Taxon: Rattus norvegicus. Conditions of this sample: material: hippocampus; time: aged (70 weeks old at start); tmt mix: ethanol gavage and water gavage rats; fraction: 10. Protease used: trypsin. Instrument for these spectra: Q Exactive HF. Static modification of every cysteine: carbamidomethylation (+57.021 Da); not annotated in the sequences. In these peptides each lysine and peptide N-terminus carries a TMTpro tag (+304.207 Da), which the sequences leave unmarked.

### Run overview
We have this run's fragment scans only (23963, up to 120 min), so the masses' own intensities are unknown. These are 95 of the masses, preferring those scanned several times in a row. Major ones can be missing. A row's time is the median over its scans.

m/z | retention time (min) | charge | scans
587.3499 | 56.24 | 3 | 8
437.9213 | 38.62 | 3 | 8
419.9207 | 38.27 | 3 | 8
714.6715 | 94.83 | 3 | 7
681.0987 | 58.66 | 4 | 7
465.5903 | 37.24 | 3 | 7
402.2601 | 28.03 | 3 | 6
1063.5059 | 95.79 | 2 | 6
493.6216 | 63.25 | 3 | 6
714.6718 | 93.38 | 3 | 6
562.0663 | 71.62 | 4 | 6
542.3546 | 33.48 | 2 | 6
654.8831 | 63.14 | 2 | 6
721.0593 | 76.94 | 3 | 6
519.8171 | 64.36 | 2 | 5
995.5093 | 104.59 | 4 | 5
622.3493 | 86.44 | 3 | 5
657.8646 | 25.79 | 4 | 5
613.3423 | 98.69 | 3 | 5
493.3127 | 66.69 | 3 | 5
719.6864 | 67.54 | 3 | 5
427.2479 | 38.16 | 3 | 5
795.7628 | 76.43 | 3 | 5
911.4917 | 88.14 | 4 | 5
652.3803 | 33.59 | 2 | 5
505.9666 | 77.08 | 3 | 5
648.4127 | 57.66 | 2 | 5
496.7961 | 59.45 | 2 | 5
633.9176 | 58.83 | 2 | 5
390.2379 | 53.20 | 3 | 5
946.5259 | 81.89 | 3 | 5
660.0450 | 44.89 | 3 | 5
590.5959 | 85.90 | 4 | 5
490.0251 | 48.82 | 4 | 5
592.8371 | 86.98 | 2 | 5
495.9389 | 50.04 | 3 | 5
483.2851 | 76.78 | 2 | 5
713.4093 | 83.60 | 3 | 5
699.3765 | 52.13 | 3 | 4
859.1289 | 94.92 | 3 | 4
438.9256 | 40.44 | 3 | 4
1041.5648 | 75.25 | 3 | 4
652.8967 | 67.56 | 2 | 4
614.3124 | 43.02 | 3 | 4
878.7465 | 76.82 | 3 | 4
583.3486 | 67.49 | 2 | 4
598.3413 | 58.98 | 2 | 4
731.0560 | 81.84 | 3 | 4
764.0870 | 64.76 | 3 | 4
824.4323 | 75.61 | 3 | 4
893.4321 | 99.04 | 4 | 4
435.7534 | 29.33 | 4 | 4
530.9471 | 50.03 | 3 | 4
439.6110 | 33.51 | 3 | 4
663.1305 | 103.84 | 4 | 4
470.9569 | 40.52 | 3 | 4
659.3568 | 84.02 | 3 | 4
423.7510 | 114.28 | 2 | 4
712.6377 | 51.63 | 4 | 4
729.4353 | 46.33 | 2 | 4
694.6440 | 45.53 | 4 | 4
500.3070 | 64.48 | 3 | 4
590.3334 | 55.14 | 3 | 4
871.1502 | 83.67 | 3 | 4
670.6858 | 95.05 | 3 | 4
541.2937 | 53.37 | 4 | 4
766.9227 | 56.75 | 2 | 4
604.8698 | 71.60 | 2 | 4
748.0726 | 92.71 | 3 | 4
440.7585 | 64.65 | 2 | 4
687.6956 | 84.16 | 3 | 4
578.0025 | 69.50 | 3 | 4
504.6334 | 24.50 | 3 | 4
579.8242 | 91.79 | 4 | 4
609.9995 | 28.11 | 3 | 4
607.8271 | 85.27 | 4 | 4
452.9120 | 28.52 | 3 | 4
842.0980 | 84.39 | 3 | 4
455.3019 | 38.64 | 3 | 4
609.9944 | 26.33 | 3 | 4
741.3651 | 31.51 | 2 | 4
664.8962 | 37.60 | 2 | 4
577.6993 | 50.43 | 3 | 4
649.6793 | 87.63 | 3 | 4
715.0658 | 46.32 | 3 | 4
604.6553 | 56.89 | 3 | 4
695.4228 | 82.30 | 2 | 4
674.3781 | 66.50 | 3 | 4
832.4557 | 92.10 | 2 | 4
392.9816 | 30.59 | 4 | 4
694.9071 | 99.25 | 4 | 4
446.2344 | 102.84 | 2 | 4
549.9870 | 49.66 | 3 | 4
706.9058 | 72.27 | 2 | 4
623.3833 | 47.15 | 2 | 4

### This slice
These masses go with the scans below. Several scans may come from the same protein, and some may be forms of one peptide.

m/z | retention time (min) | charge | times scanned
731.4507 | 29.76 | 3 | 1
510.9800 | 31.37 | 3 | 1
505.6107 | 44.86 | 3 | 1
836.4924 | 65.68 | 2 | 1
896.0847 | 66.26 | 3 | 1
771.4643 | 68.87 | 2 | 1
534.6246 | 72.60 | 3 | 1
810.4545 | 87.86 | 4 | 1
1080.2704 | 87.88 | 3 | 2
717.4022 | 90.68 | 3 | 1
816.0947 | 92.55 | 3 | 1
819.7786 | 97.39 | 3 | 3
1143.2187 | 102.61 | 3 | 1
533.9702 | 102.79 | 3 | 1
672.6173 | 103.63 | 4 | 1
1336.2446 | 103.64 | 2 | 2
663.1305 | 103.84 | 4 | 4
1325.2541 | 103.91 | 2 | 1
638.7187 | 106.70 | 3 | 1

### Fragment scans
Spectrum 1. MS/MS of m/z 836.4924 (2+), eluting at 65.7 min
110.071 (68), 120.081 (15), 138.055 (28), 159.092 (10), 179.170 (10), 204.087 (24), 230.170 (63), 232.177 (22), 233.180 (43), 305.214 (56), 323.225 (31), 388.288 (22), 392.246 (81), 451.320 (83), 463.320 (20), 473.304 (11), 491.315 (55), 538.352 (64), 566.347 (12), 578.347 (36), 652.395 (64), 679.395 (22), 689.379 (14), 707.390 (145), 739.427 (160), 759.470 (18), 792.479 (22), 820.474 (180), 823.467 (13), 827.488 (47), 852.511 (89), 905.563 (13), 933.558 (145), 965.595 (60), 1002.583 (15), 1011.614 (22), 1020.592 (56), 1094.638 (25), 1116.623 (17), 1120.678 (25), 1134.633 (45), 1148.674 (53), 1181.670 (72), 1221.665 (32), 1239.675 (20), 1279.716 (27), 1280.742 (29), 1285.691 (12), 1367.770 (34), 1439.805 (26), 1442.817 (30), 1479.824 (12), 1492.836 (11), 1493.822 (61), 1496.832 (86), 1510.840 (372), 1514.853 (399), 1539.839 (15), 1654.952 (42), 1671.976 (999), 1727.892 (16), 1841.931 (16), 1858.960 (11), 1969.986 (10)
Proposed sequence: SVSELLSNSK
Match confidence: high, 99%
From: E3 ubiquitin-protein ligase HACE1 (Hace1, D3ZBM7)
Marked peaks:
305.214 cleaved tag
392.246 b1
451.320 y1
463.320 a2
473.304 b2-H2O
491.315 b2
538.352 y2
578.347 b3
652.395 y3
679.395 a4
689.379 b4-H2O
707.390 b4
739.427 y4
792.479 a5
820.474 b5
827.488 parent-H2O++
852.511 y5
905.563 a6
933.558 b6
965.595 y6
1002.583 b7-H2O
1020.592 b7
1094.638 y7
1116.623 b8-H2O
1134.633 b8
1181.670 y8
1221.665 b9
1280.742 y9
1671.976 parent

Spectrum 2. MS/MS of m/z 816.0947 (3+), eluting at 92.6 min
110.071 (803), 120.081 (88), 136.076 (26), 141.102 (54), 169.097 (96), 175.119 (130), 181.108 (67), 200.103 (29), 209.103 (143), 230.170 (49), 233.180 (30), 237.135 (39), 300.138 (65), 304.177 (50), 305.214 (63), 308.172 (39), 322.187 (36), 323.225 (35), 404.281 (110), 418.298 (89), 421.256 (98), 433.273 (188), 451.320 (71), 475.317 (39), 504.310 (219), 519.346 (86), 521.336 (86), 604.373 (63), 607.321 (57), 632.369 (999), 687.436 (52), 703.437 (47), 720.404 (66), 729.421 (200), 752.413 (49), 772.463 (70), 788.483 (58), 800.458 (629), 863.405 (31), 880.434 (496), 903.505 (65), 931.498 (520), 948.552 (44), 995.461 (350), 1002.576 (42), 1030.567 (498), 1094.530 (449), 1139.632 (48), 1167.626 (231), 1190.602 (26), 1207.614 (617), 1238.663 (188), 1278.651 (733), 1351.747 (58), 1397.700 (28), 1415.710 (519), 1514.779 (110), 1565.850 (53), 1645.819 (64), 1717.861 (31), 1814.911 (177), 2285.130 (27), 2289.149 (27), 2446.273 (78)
Proposed sequence: QAQPAMVHALVDCLGEFVR selected as M+1
Match confidence: high, 99%
From: Bcl-2-related ovarian killer protein (Bok, Q792S6)
Marked peaks:
110.071 Imm-H
120.081 Imm-F
141.102 internal PA-CO
169.097 internal PA
175.119 y1
181.108 internal HA-CO
200.103 internal AQ
209.103 internal HA
237.135 internal VH
300.138 internal PAM
305.214 cleaved tag
308.172 internal VHA
322.187 internal HAL
421.256 y3
433.273 b1
504.310 b2
604.373 a3
607.321 y5
632.369 b3
720.404 y6
729.421 b4
772.463 a5
800.458 b5
863.405 y7-NH3
880.434 y7
903.505 a6
931.498 b6
995.461 y8
1002.576 a7
1030.567 b7
1094.530 y9
1139.632 a8
1167.626 b8
1207.614 y10
1238.663 b9
1278.651 y11
1351.747 b10
1397.700 y12-H2O
1415.710 y12
1514.779 y13
1565.850 b12
1645.819 y14

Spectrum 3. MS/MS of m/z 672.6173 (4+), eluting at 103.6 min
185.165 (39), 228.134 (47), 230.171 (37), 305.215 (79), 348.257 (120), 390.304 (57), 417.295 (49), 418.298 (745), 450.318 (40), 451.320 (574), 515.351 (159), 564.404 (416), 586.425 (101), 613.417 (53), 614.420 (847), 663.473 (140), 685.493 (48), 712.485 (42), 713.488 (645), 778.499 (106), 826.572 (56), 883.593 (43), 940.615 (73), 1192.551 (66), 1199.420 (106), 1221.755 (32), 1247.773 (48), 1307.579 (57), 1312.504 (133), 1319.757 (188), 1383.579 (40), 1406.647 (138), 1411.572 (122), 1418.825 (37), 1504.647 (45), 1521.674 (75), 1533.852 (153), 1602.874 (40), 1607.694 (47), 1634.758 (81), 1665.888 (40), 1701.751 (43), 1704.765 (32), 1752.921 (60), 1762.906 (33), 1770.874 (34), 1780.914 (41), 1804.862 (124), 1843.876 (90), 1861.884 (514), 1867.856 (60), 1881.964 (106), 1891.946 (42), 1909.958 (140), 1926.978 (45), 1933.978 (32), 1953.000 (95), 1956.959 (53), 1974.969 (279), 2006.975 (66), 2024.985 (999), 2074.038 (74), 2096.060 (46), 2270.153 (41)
Proposed sequence: LPVVIGGLLDVDCSEDVIK with a calcium ion in place of two protons (+37.947 Da) (unlocalised)
Match confidence: fairly high, 90%
From: Clathrin heavy chain 1 (Cltc, P11442)
Marked peaks:
228.134 internal IGG
305.215 cleaved tag
390.304 a1
418.298 b1
451.320 y1
515.351 b2
564.404 y2
586.425 a3
614.420 b3
663.473 y3
685.493 a4
713.488 b4
778.499 y4
826.572 b5
883.593 b6
940.615 b7
1307.579 y8
1406.647 y9
1504.647 y10-NH3
1521.674 y10
1533.852 b12
1634.758 y11
1752.921 a14
1762.906 b14-H2O
1780.914 b14
1804.862 y13
1843.876 y14-H2O
1861.884 y14
1881.964 a15
1891.946 b15-H2O
1909.958 b15
1956.959 y15-H2O
1974.969 y15
2006.975 b16-H2O
2024.985 b16
2074.038 y16
2270.153 y18

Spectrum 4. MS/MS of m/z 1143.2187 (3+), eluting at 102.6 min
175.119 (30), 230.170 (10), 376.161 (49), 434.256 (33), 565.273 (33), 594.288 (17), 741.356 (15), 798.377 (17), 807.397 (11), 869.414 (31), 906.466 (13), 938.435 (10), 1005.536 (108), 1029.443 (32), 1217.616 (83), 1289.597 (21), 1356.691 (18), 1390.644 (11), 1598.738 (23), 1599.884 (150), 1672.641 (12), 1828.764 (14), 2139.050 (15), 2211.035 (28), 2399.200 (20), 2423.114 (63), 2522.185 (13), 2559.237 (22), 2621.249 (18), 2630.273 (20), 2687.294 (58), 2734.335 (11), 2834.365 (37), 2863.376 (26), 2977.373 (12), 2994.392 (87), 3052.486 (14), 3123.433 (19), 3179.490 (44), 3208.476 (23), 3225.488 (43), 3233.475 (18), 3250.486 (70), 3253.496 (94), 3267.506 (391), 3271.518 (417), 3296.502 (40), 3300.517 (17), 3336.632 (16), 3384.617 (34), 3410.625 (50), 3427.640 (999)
Proposed sequence: ECFGACLFTCYDLLRPDVVLETAW[+31.9898]R
Match confidence: fairly high, 90%
From: Clathrin heavy chain 1 (Cltc, P11442)
Marked peaks:
175.119 y1
376.161 y2-NH3
434.256 b1
565.273 y4
594.288 b2
741.356 b3
798.377 b4
807.397 y6
869.414 b5
906.466 y7
1005.536 y8
1029.443 b6
1217.616 y10
1289.597 b8
1356.691 y11-NH3
1390.644 b9
1599.884 y13
1828.764 b12
2139.050 y17
2211.035 b15
2399.200 y19
2423.114 b17
2522.185 b18
2559.237 y20
2621.249 b19
2630.273 y21
2687.294 y22
2734.335 b20
2834.365 y23
2863.376 b21
2977.373 y24-NH3
2994.392 y24
3427.640 parent

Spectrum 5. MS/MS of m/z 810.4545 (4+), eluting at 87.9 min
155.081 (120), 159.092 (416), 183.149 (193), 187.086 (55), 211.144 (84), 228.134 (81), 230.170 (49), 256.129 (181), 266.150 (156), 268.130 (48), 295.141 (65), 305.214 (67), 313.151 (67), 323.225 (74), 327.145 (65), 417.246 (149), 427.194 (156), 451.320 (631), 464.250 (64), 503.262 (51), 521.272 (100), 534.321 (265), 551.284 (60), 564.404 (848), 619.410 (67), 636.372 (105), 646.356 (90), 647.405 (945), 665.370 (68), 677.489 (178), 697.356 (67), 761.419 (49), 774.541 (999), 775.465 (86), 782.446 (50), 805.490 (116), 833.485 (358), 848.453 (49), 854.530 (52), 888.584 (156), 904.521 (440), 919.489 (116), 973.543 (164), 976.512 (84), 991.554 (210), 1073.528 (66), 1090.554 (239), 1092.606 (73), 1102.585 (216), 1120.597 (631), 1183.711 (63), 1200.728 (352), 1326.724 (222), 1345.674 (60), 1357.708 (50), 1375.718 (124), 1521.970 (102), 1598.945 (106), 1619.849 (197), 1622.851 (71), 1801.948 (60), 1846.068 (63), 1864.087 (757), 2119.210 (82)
Proposed sequence: TQLWASEPGTPPAPTSLPSQNPILK
Match confidence: high, 99%
From: Arsenite-resistance protein 2 (Srrt, A0A8I6AM26)
Marked peaks:
155.081 internal PG
159.092 Imm-W
183.149 internal LP-CO
211.144 internal LP
256.129 internal PGT
266.150 internal PPA
295.141 internal PSQ-H2O
305.214 cleaved tag
313.151 internal PSQ
427.194 internal PSQN
451.320 y1
464.250 internal PPAPT
521.272 internal PGTPPA
534.321 b2
551.284 internal PPAPTS
564.404 y2
619.410 a3
647.405 b3
677.489 y3
774.541 y4
805.490 a4
833.485 b4
888.584 y5
904.521 b5
973.543 b6-H2O
991.554 b6
1092.606 a7
1102.585 b7-H2O
1120.597 b7
1183.711 y8-NH3
1200.728 y8
1357.708 b10-H2O
1375.718 b10
1598.945 y12
1622.851 b13-H2O
1846.068 y15-H2O
1864.087 y15
2119.210 y18

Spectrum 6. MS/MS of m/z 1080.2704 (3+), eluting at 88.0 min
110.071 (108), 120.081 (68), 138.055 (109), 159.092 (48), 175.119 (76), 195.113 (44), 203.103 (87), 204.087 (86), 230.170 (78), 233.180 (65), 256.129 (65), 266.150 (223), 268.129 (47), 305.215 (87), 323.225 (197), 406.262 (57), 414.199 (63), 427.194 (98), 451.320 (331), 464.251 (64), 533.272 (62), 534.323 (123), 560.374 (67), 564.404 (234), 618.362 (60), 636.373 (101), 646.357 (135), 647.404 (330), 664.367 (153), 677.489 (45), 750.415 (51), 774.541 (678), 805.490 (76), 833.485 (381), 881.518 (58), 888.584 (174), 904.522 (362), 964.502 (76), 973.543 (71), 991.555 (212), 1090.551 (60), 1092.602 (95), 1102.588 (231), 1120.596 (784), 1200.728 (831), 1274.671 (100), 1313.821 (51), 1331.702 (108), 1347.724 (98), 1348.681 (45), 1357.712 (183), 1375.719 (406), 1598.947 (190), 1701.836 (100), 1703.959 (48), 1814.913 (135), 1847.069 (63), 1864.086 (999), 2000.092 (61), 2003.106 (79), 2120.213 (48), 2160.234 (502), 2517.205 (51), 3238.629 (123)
Same neutral mass as scan 5, at another charge and at about the same time. Shared peaks include scan 5's y1, y2, y3, y4, y5, y8, y12 and y15.
Proposed sequence: TQLWASEPGTPPAPTSLPSQNPILK
Match confidence: high, 99%
From: Arsenite-resistance protein 2 (Srrt, A0A8I6AM26)
Marked peaks:
159.092 Imm-W
195.113 internal PP
256.129 internal PGT
266.150 internal PPA
305.215 cleaved tag
406.262 b1
427.194 internal PSQN
451.320 y1
464.251 internal PPAPT
534.323 b2
564.404 y2
647.404 b3
677.489 y3
774.541 y4
805.490 a4
833.485 b4
888.584 y5
904.522 b5
973.543 b6-H2O
991.555 b6
1092.602 a7
1102.588 b7-H2O
1120.596 b7
1200.728 y8
1274.671 b9
1313.821 y9
1347.724 a10
1357.712 b10-H2O
1375.719 b10
1598.947 y12
1847.069 y15-NH3
1864.086 y15

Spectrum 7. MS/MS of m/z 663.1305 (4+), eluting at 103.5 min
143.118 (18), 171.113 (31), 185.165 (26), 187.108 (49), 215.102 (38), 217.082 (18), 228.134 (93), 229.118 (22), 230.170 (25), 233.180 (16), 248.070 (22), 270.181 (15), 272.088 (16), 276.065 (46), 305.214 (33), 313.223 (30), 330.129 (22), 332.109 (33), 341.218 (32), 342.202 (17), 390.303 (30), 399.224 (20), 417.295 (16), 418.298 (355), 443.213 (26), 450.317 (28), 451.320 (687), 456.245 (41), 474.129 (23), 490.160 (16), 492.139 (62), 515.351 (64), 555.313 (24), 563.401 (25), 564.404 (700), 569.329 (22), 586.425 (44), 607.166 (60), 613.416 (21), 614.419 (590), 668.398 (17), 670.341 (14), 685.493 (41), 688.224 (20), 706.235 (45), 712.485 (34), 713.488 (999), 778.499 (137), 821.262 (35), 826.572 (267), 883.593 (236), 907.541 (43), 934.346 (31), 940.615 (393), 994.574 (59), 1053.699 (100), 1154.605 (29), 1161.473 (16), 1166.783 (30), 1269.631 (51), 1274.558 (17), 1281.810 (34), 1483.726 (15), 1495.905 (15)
Compared with scan 3, the neutral mass is about 37.95 Da lighter. Shared peaks include scan 3's b3, b4, b5, b6, b7, y1, y2 and y4. Moved by the same mass: that scan's b12 to 1495.905, y8 to 1269.631, y10 to 1483.726.
Proposed sequence: LPVVIGGLLDVDCSEDVIK
Match confidence: high, 99%
From: Clathrin heavy chain 1 (Cltc, P11442)
Marked peaks:
143.118 internal IG-CO
171.113 internal IG
187.108 internal DV-CO
215.102 internal DV
217.082 internal SE
228.134 internal IGG
229.118 internal LD
248.070 internal CS
270.181 internal VIG
276.065 internal DC
305.214 cleaved tag
330.129 internal DVD
332.109 internal SED
341.218 internal IGGL
342.202 internal LLD
390.303 a1
399.224 internal GLLD
418.298 b1
443.213 internal LDVD
451.320 y1
490.160 internal DVDC
492.139 internal DCSE
515.351 b2
564.404 y2
586.425 a3
614.419 b3
685.493 a4
713.488 b4
778.499 y4
826.572 b5
883.593 b6
907.541 y5
940.615 b7
994.574 y6
1053.699 b8
1154.605 y7
1166.783 b9
1269.631 y8
1281.810 b10
1483.726 y10
1495.905 b12

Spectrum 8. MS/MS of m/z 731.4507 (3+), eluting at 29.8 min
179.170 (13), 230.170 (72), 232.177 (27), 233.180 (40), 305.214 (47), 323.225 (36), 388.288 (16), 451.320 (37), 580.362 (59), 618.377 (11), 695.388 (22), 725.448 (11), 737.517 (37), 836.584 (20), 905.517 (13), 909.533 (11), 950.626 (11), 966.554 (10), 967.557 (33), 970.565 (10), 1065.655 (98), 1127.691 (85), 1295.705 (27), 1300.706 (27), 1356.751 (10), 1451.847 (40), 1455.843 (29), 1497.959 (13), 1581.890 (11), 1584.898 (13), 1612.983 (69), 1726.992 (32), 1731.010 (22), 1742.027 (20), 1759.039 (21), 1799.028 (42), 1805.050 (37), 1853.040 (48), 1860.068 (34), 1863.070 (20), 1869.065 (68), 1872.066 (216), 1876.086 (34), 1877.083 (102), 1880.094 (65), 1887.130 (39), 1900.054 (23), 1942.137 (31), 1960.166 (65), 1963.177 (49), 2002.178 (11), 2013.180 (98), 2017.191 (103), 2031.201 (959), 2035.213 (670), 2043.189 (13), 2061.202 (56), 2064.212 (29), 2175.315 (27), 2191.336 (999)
Proposed sequence: KVNDKDEK
Match confidence: fairly high, 90%
From: Arsenite-resistance protein 2 (Srrt, A0A8I6AM26)
Marked peaks:
305.214 cleaved tag
451.320 y1
580.362 y2
695.388 y3
725.448 parent-H2O+++
737.517 b1
836.584 b2
950.626 b3
1065.655 b4
1127.691 y4
1356.751 y6
1497.959 b5
1612.983 b6
1742.027 b7

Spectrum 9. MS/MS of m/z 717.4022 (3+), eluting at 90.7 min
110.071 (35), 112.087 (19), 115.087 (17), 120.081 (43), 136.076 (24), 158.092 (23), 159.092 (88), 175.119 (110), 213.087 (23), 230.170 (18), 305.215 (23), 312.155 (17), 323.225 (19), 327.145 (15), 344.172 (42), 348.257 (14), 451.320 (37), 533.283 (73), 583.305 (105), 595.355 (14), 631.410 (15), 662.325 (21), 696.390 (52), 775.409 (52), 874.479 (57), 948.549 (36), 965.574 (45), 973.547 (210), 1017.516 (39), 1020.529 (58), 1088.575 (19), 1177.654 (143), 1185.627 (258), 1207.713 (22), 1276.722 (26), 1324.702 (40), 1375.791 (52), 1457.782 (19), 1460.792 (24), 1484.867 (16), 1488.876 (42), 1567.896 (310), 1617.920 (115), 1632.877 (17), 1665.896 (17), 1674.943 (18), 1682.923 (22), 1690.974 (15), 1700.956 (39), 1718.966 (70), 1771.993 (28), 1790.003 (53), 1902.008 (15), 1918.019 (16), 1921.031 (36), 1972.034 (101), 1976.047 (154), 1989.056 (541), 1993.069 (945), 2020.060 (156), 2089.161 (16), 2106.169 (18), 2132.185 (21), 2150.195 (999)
Proposed sequence: YDLLRPDVVLETAWR
Match confidence: high, 99%
From: Clathrin heavy chain 1 (Cltc, P11442)
Marked peaks:
112.087 Imm-R-NH3
136.076 Imm-Y
158.092 y1-NH3
159.092 Imm-W
175.119 y1
213.087 internal PD
305.215 cleaved tag
312.155 internal PDV
344.172 y2-NH3
533.283 y4
583.305 b2
662.325 y5
696.390 b3
775.409 y6
874.479 y7
948.549 b5-NH3
965.574 b5
973.547 y8
1088.575 y9
1177.654 b7
1185.627 y10
1276.722 b8
1324.702 y11-NH3
1375.791 b9
1488.876 b10
1567.896 y13
1617.920 b11
1665.896 y14-NH3
1682.923 y14
1690.974 a12
1700.956 b12-H2O
1718.966 b12
1771.993 b13-H2O
1790.003 b13
2150.195 parent

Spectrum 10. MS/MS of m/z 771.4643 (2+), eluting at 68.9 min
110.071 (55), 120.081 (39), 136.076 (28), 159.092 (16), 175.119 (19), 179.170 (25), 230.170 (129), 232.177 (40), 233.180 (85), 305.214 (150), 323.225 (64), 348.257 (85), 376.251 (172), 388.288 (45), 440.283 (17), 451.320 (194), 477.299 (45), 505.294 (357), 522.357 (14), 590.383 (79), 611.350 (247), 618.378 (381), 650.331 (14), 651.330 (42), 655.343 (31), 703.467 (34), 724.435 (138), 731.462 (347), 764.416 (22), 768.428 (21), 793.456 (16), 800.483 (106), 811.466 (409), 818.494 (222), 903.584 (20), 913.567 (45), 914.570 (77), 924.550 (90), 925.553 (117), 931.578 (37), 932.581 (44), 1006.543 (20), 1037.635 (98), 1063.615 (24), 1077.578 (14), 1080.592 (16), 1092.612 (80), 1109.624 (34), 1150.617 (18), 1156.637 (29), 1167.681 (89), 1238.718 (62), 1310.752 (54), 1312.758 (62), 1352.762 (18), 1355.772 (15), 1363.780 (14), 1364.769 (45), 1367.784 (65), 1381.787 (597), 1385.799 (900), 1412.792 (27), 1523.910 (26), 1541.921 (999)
Proposed sequence: AEIISLCK
Match confidence: high, 99%
From: Arsenite-resistance protein 2 (Srrt, A0A8I6AM26)
Marked peaks:
305.214 cleaved tag
348.257 a1
376.251 b1
451.320 y1
477.299 a2
505.294 b2
590.383 a3
611.350 y2
618.378 b3
703.467 a4
724.435 y3
731.462 b4
793.456 y4-H2O
800.483 b5-H2O
811.466 y4
818.494 b5
903.584 a6
913.567 b6-H2O
924.550 y5
931.578 b6
1037.635 y6
1541.921 parent

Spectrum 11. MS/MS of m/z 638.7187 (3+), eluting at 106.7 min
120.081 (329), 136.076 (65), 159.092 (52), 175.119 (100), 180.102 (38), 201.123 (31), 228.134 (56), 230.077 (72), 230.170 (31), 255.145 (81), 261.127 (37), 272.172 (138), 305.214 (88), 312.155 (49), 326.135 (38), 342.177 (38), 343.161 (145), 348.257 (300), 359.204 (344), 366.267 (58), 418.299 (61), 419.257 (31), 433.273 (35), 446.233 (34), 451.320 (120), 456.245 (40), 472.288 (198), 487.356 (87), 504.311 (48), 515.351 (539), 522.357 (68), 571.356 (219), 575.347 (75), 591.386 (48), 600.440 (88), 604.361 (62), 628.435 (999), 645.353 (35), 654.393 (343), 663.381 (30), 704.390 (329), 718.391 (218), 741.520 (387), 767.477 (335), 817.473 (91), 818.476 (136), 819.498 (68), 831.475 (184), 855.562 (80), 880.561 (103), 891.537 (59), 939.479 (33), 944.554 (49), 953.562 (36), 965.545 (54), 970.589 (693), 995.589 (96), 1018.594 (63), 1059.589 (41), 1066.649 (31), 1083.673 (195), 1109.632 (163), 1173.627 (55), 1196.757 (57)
Proposed sequence: PLLLNDLLM[+15.9949]VLSPR
Match confidence: high, 99%
From: Clathrin heavy chain 1 (Cltc, P11442)
Marked peaks:
175.119 y1
201.123 internal LS
228.134 y4-NH3++
230.077 internal ND
255.145 y2-NH3
261.127 internal LM[+15.9949]
272.172 y2
305.214 cleaved tag
342.177 y3-NH3
343.161 internal LND
359.204 y3
456.245 internal LLND
472.288 y4
487.356 a2
515.351 b2
571.356 y5
600.440 a3
628.435 b3
654.393 y6-CH4SO
718.391 y6
741.520 b4
767.477 y7-CH4SO
831.475 y7
855.562 b5
880.561 y8-CH4SO
944.554 y8
953.562 b6-NH3
970.589 b6
995.589 y9-CH4SO
1059.589 y9
1066.649 b7-NH3
1083.673 b7
1109.632 y10-CH4SO
1173.627 y10
1196.757 b8

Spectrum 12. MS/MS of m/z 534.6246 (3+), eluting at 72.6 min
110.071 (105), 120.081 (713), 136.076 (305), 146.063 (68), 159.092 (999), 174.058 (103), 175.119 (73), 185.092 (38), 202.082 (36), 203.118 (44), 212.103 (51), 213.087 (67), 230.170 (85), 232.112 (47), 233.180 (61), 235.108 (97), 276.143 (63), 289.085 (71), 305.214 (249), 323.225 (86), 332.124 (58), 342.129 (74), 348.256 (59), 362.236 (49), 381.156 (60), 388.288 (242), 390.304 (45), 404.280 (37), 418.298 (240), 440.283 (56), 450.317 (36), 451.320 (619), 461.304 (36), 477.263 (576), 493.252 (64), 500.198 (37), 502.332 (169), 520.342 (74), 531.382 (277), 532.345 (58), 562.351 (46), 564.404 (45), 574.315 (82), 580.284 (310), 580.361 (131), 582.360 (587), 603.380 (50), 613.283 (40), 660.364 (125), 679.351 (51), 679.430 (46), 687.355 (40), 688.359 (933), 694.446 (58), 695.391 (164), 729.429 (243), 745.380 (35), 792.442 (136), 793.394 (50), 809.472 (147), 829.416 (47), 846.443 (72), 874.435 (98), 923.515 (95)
Proposed sequence: LLYN[+0.9840]NVSNFGR
Match confidence: high, 99%
From: Clathrin heavy chain 1 (Cltc, P11442)
Marked peaks:
120.081 Imm-F
136.076 Imm-Y
175.119 y1
305.214 cleaved tag
390.304 a1
418.298 b1
493.252 y4
531.382 b2
580.284 y5
679.351 y6
694.446 b3
792.442 b4-NH3
793.394 y7
809.472 b4
923.515 b5

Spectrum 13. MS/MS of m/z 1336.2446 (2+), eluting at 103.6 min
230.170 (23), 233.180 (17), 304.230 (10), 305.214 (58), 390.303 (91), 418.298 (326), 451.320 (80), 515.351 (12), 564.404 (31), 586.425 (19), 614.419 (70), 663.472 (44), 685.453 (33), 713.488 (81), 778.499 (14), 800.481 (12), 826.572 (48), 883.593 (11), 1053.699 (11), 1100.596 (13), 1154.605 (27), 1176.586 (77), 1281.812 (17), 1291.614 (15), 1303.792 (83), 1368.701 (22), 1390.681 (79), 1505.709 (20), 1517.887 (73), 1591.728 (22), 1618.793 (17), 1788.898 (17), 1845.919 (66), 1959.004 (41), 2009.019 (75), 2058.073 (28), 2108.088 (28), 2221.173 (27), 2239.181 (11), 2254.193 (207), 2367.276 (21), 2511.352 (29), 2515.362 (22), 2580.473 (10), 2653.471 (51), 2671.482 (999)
Compared with scan 7, this peptide measures about 21.98 Da heavier. The peaks in common include that scan's b5, b6, b8, b10, y1, y2, y4 and y7. Moved by the same mass: scan 7's b12 to 1517.887, y8 to 1291.614, y10 to 1505.709.
Proposed sequence: LPVVIGGLLDVDCSEDVIK and a sodium ion in place of a proton (+21.982 Da), position not fixed by the fragments
Match confidence: fairly high, 90%
From: Clathrin heavy chain 1 (Cltc, P11442)
Marked peaks:
305.214 cleaved tag
390.303 a1
418.298 b1
451.320 y1
515.351 b2
564.404 y2
586.425 a3
614.419 b3
663.472 y3
713.488 b4
778.499 y4
826.572 b5
883.593 b6
1053.699 b8
1154.605 y7
1281.812 b10
1291.614 y8
1390.681 y9
1505.709 y10
1517.887 b12
1618.793 y11
1788.898 y13
1845.919 y14
1959.004 y15
2009.019 b16
2058.073 y16
2108.088 b17
2221.173 b18
2254.193 y18
2671.482 parent

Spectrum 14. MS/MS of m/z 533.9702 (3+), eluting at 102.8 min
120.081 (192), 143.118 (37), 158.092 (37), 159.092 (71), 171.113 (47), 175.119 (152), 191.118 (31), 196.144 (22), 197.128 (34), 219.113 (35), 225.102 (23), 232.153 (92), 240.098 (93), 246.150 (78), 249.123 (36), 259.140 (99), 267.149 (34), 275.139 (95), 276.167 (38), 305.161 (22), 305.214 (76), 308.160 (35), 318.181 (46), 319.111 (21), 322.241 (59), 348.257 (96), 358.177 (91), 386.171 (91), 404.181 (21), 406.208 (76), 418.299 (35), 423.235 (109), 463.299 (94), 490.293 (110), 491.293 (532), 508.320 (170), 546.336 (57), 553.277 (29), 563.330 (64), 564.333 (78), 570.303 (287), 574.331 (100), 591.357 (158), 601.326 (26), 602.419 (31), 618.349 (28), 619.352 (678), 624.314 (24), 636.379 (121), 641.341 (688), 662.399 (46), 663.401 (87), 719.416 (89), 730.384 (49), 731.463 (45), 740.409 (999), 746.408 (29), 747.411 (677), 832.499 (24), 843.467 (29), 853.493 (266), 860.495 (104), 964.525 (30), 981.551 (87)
Proposed sequence: WQQIVAFFTR
Match confidence: high, 99%
From: Discs large MAGUK scaffold protein 1 (Dlg1, A0A8I6GMS2)
Marked peaks:
120.081 Imm-F
143.118 internal VA-CO
158.092 y1-NH3
159.092 Imm-W
171.113 internal VA
175.119 y1
191.118 internal AF-CO
219.113 internal AF
249.123 internal FT
259.140 y2-NH3
276.167 y2
305.214 cleaved tag
318.181 internal VAF
406.208 y3-NH3
423.235 y3
463.299 a1
491.293 b1
553.277 y4-NH3
570.303 y4
591.357 a2
619.352 b2
624.314 y5-NH3
641.341 y5
719.416 a3
730.384 b3-NH3
740.409 y6
747.411 b3
832.499 a4
843.467 b4-NH3
853.493 y7
860.495 b4
964.525 y8-NH3
981.551 y8

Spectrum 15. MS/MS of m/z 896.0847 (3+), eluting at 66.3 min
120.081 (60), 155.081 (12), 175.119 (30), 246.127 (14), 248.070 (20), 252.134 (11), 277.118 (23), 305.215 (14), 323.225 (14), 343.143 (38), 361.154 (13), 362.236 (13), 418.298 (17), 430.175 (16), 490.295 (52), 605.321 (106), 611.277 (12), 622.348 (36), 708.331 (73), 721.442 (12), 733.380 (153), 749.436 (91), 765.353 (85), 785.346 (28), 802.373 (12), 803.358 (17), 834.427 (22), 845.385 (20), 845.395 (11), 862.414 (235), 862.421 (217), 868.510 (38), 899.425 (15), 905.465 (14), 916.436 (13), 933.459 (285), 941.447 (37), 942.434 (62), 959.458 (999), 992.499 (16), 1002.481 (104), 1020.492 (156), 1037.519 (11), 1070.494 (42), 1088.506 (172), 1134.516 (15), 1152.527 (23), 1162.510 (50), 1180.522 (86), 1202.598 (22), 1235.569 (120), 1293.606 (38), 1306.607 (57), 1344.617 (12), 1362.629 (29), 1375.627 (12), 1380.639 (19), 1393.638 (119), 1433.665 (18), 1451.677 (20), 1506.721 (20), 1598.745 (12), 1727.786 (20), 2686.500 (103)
Proposed sequence: GQDQEASCISAFEPPGPGSYER
Match confidence: high, 99%
From: E3 ubiquitin-protein ligase HACE1 (Hace1, D3ZBM7)
Marked peaks:
120.081 Imm-F
155.081 internal PG
175.119 y1
248.070 internal SC
252.134 internal PPG
277.118 internal FE
305.215 cleaved tag
343.143 internal SCI-H2O
361.154 internal SCI
362.236 b1
490.295 b2
605.321 b3
611.277 y5
708.331 y6
733.380 b4
765.353 y7
834.427 a5
845.385 y8-NH3
845.395 b5-NH3
862.414 y8
862.421 b5
905.465 a6
916.436 b6-NH3
933.459 b6
941.447 y9-H2O
942.434 y9-NH3
959.458 y9
992.499 a7
1002.481 b7-H2O
1020.492 b7
1070.494 y10-H2O
1088.506 y10
1152.527 a8
1162.510 b8-H2O
1180.522 b8
1235.569 y11
1293.606 b9
1306.607 y12
1362.629 b10-H2O
1375.627 y13-H2O
1380.639 b10
1393.638 y13
1433.665 b11-H2O
1451.677 b11
1506.721 y14
1598.745 b12
1727.786 b13

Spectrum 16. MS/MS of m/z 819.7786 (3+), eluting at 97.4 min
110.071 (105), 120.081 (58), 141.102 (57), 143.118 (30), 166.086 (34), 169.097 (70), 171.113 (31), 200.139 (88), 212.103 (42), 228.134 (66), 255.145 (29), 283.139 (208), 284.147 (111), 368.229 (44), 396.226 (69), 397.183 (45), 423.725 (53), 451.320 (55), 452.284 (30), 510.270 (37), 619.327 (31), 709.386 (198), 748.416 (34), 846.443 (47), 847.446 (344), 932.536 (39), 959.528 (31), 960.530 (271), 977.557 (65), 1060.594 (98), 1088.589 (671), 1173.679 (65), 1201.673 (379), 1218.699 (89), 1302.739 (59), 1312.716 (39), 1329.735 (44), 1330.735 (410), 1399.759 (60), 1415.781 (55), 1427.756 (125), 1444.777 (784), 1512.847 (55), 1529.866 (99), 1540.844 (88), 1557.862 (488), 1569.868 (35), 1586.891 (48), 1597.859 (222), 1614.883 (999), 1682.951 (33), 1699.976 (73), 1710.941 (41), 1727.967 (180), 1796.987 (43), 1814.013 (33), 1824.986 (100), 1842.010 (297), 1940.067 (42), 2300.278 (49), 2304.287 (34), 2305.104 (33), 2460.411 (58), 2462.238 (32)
Proposed sequence: none found

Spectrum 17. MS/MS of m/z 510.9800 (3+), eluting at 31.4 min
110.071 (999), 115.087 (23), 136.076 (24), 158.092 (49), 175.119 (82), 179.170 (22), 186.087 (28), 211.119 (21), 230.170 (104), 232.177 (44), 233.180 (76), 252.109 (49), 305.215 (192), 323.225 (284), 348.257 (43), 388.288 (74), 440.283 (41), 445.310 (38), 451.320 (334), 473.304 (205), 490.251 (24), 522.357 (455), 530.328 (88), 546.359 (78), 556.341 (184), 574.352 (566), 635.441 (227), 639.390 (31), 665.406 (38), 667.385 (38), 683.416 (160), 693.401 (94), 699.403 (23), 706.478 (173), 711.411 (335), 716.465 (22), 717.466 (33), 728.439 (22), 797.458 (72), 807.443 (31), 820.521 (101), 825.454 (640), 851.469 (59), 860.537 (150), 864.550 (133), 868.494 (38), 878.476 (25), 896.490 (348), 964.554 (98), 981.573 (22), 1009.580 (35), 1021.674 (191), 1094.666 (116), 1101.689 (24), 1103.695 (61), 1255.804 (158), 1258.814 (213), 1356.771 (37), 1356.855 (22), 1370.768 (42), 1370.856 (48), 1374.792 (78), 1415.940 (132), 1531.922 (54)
Proposed sequence: PATHNALAK
Match confidence: high, 99%
From: Clathrin heavy chain 1 (Cltc, P11442)
Marked peaks:
110.071 Imm-H
158.092 internal NA-CO
186.087 internal NA
252.109 internal HN
305.215 cleaved tag
445.310 a2
451.320 y1
473.304 b2
522.357 y2
546.359 a3
556.341 b3-H2O
574.352 b3
635.441 y3
683.416 a4
693.401 b4-H2O
706.478 y4
711.411 b4
797.458 a5
807.443 b5-H2O
820.521 y5
825.454 b5
868.494 a6
878.476 b6-H2O
896.490 b6
981.573 a7
1009.580 b7

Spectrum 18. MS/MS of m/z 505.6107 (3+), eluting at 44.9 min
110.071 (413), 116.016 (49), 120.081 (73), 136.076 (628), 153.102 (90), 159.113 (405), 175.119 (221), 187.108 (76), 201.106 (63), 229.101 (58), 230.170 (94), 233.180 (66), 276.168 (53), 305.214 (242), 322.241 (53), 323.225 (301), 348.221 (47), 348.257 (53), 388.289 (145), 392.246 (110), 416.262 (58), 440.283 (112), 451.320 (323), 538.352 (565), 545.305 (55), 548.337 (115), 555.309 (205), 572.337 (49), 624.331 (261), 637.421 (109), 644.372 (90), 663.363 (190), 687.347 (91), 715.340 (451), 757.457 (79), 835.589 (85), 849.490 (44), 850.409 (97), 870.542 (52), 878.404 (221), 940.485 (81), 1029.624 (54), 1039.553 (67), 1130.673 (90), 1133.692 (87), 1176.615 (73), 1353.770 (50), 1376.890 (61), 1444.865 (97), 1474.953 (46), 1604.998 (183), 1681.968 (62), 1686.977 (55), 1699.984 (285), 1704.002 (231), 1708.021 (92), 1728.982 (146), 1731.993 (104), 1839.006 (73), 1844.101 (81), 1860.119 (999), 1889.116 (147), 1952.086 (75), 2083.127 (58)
Proposed sequence: SYCYVSK
Match confidence: high, 99%
From: Isopentenyl-diphosphate Delta-isomerase 1 (Idi1, O35760)
Marked peaks:
136.076 Imm-Y
305.214 cleaved tag
392.246 b1
451.320 y1
538.352 y2
555.309 b2
637.421 y3
687.347 a3
715.340 b3
850.409 a4
878.404 b4

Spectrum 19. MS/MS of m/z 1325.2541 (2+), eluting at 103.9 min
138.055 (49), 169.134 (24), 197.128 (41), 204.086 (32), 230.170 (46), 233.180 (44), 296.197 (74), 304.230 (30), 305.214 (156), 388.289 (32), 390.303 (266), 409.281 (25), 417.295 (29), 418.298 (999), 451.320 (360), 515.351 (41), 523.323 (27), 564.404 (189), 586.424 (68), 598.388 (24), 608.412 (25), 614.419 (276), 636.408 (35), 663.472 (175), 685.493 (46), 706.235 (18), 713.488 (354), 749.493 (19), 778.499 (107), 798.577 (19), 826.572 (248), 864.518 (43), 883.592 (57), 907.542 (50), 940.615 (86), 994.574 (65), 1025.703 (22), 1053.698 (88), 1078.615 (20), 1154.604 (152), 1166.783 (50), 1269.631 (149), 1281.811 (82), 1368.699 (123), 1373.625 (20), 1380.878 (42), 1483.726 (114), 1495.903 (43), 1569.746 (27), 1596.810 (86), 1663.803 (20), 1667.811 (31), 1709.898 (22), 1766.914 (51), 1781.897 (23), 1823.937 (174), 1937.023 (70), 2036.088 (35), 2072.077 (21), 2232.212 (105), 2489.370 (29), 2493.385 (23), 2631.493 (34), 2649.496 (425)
Same neutral mass as scan 7, in a different charge state and at about the same time. The peaks in common include that scan's y1, y2, y4, y5, y6, y7, y8 and y10.
Proposed sequence: LPVVIGGLLDVDCSEDVIK
Match confidence: high, 99%
From: Clathrin heavy chain 1 (Cltc, P11442)
Marked peaks:
169.134 internal PV-CO
197.128 internal PV
296.197 internal PVV
305.214 cleaved tag
390.303 a1
409.281 internal PVVI
418.298 b1
451.320 y1
515.351 b2
523.323 internal PVVIGG
564.404 y2
586.424 a3
614.419 b3
663.472 y3
685.493 a4
713.488 b4
778.499 y4
798.577 a5
826.572 b5
883.592 b6
907.542 y5
940.615 b7
994.574 y6
1025.703 a8
1053.698 b8
1154.604 y7
1166.783 b9
1269.631 y8
1281.811 b10
1368.699 y9
1380.878 b11
1483.726 y10
1495.903 b12
1596.810 y11
1709.898 y12
1766.914 y13
1823.937 y14
1937.023 y15
2036.088 y16
2232.212 y18
2649.496 parent

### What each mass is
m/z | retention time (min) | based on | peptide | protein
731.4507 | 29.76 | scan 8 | KVNDKDEK | Srrt
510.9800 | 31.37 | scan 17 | PATHNALAK | Cltc
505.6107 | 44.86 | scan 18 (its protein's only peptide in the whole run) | SYCYVSK | Idi1 (rests on one peptide)
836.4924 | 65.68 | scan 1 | SVSELLSNSK | Hace1
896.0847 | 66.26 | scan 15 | GQDQEASCISAFEPPGPGSYER | Hace1
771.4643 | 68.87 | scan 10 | AEIISLCK | Srrt
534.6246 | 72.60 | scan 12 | LLYN[+0.9840]NVSNFGR | Cltc
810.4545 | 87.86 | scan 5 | TQLWASEPGTPPAPTSLPSQNPILK | Srrt
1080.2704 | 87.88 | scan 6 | TQLWASEPGTPPAPTSLPSQNPILK | Srrt
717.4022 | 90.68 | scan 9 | YDLLRPDVVLETAWR | Cltc
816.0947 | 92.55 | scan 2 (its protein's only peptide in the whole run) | QAQPAMVHALVDCLGEFVR selected as M+1 | Bok (rests on one peptide)
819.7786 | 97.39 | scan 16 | no label | -
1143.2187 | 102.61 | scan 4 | ECFGACLFTCYDLLRPDVVLETAW[+31.9898]R | Cltc
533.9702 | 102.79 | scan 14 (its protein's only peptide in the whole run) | WQQIVAFFTR | Dlg1 (rests on one peptide)
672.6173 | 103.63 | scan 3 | LPVVIGGLLDVDCSEDVIK plus a calcium ion in place of two protons (+37.947 Da), site not determined | Cltc
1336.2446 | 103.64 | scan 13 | LPVVIGGLLDVDCSEDVIK with a sodium ion in place of a proton (+21.982 Da) (unlocalised) | Cltc
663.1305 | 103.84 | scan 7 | LPVVIGGLLDVDCSEDVIK | Cltc
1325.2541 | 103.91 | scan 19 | LPVVIGGLLDVDCSEDVIK | Cltc
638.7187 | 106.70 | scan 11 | PLLLNDLLM[+15.9949]VLSPR | Cltc

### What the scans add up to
- Scans 1 and 15: 2 peptides of E3 ubiquitin-protein ligase HACE1 (Hace1, D3ZBM7). These scans cover residues 45-54 and 397-418 of its 909 residues.
- Scans 3, 4, 7, 9, 11, 12, 13, 17 and 19: 6 peptides of Clathrin heavy chain 1 (Cltc, P11442). These scans cover residues 812-830, 873-881, 1216-1226, 1416-1429 and 1564-1588 of its 1675 residues.
- Scans 5, 6, 8 and 10: 3 peptides of Arsenite-resistance protein 2 (Srrt, A0A8I6AM26). These scans cover residues 301-308, 434-441 and 534-558 of its 874 residues.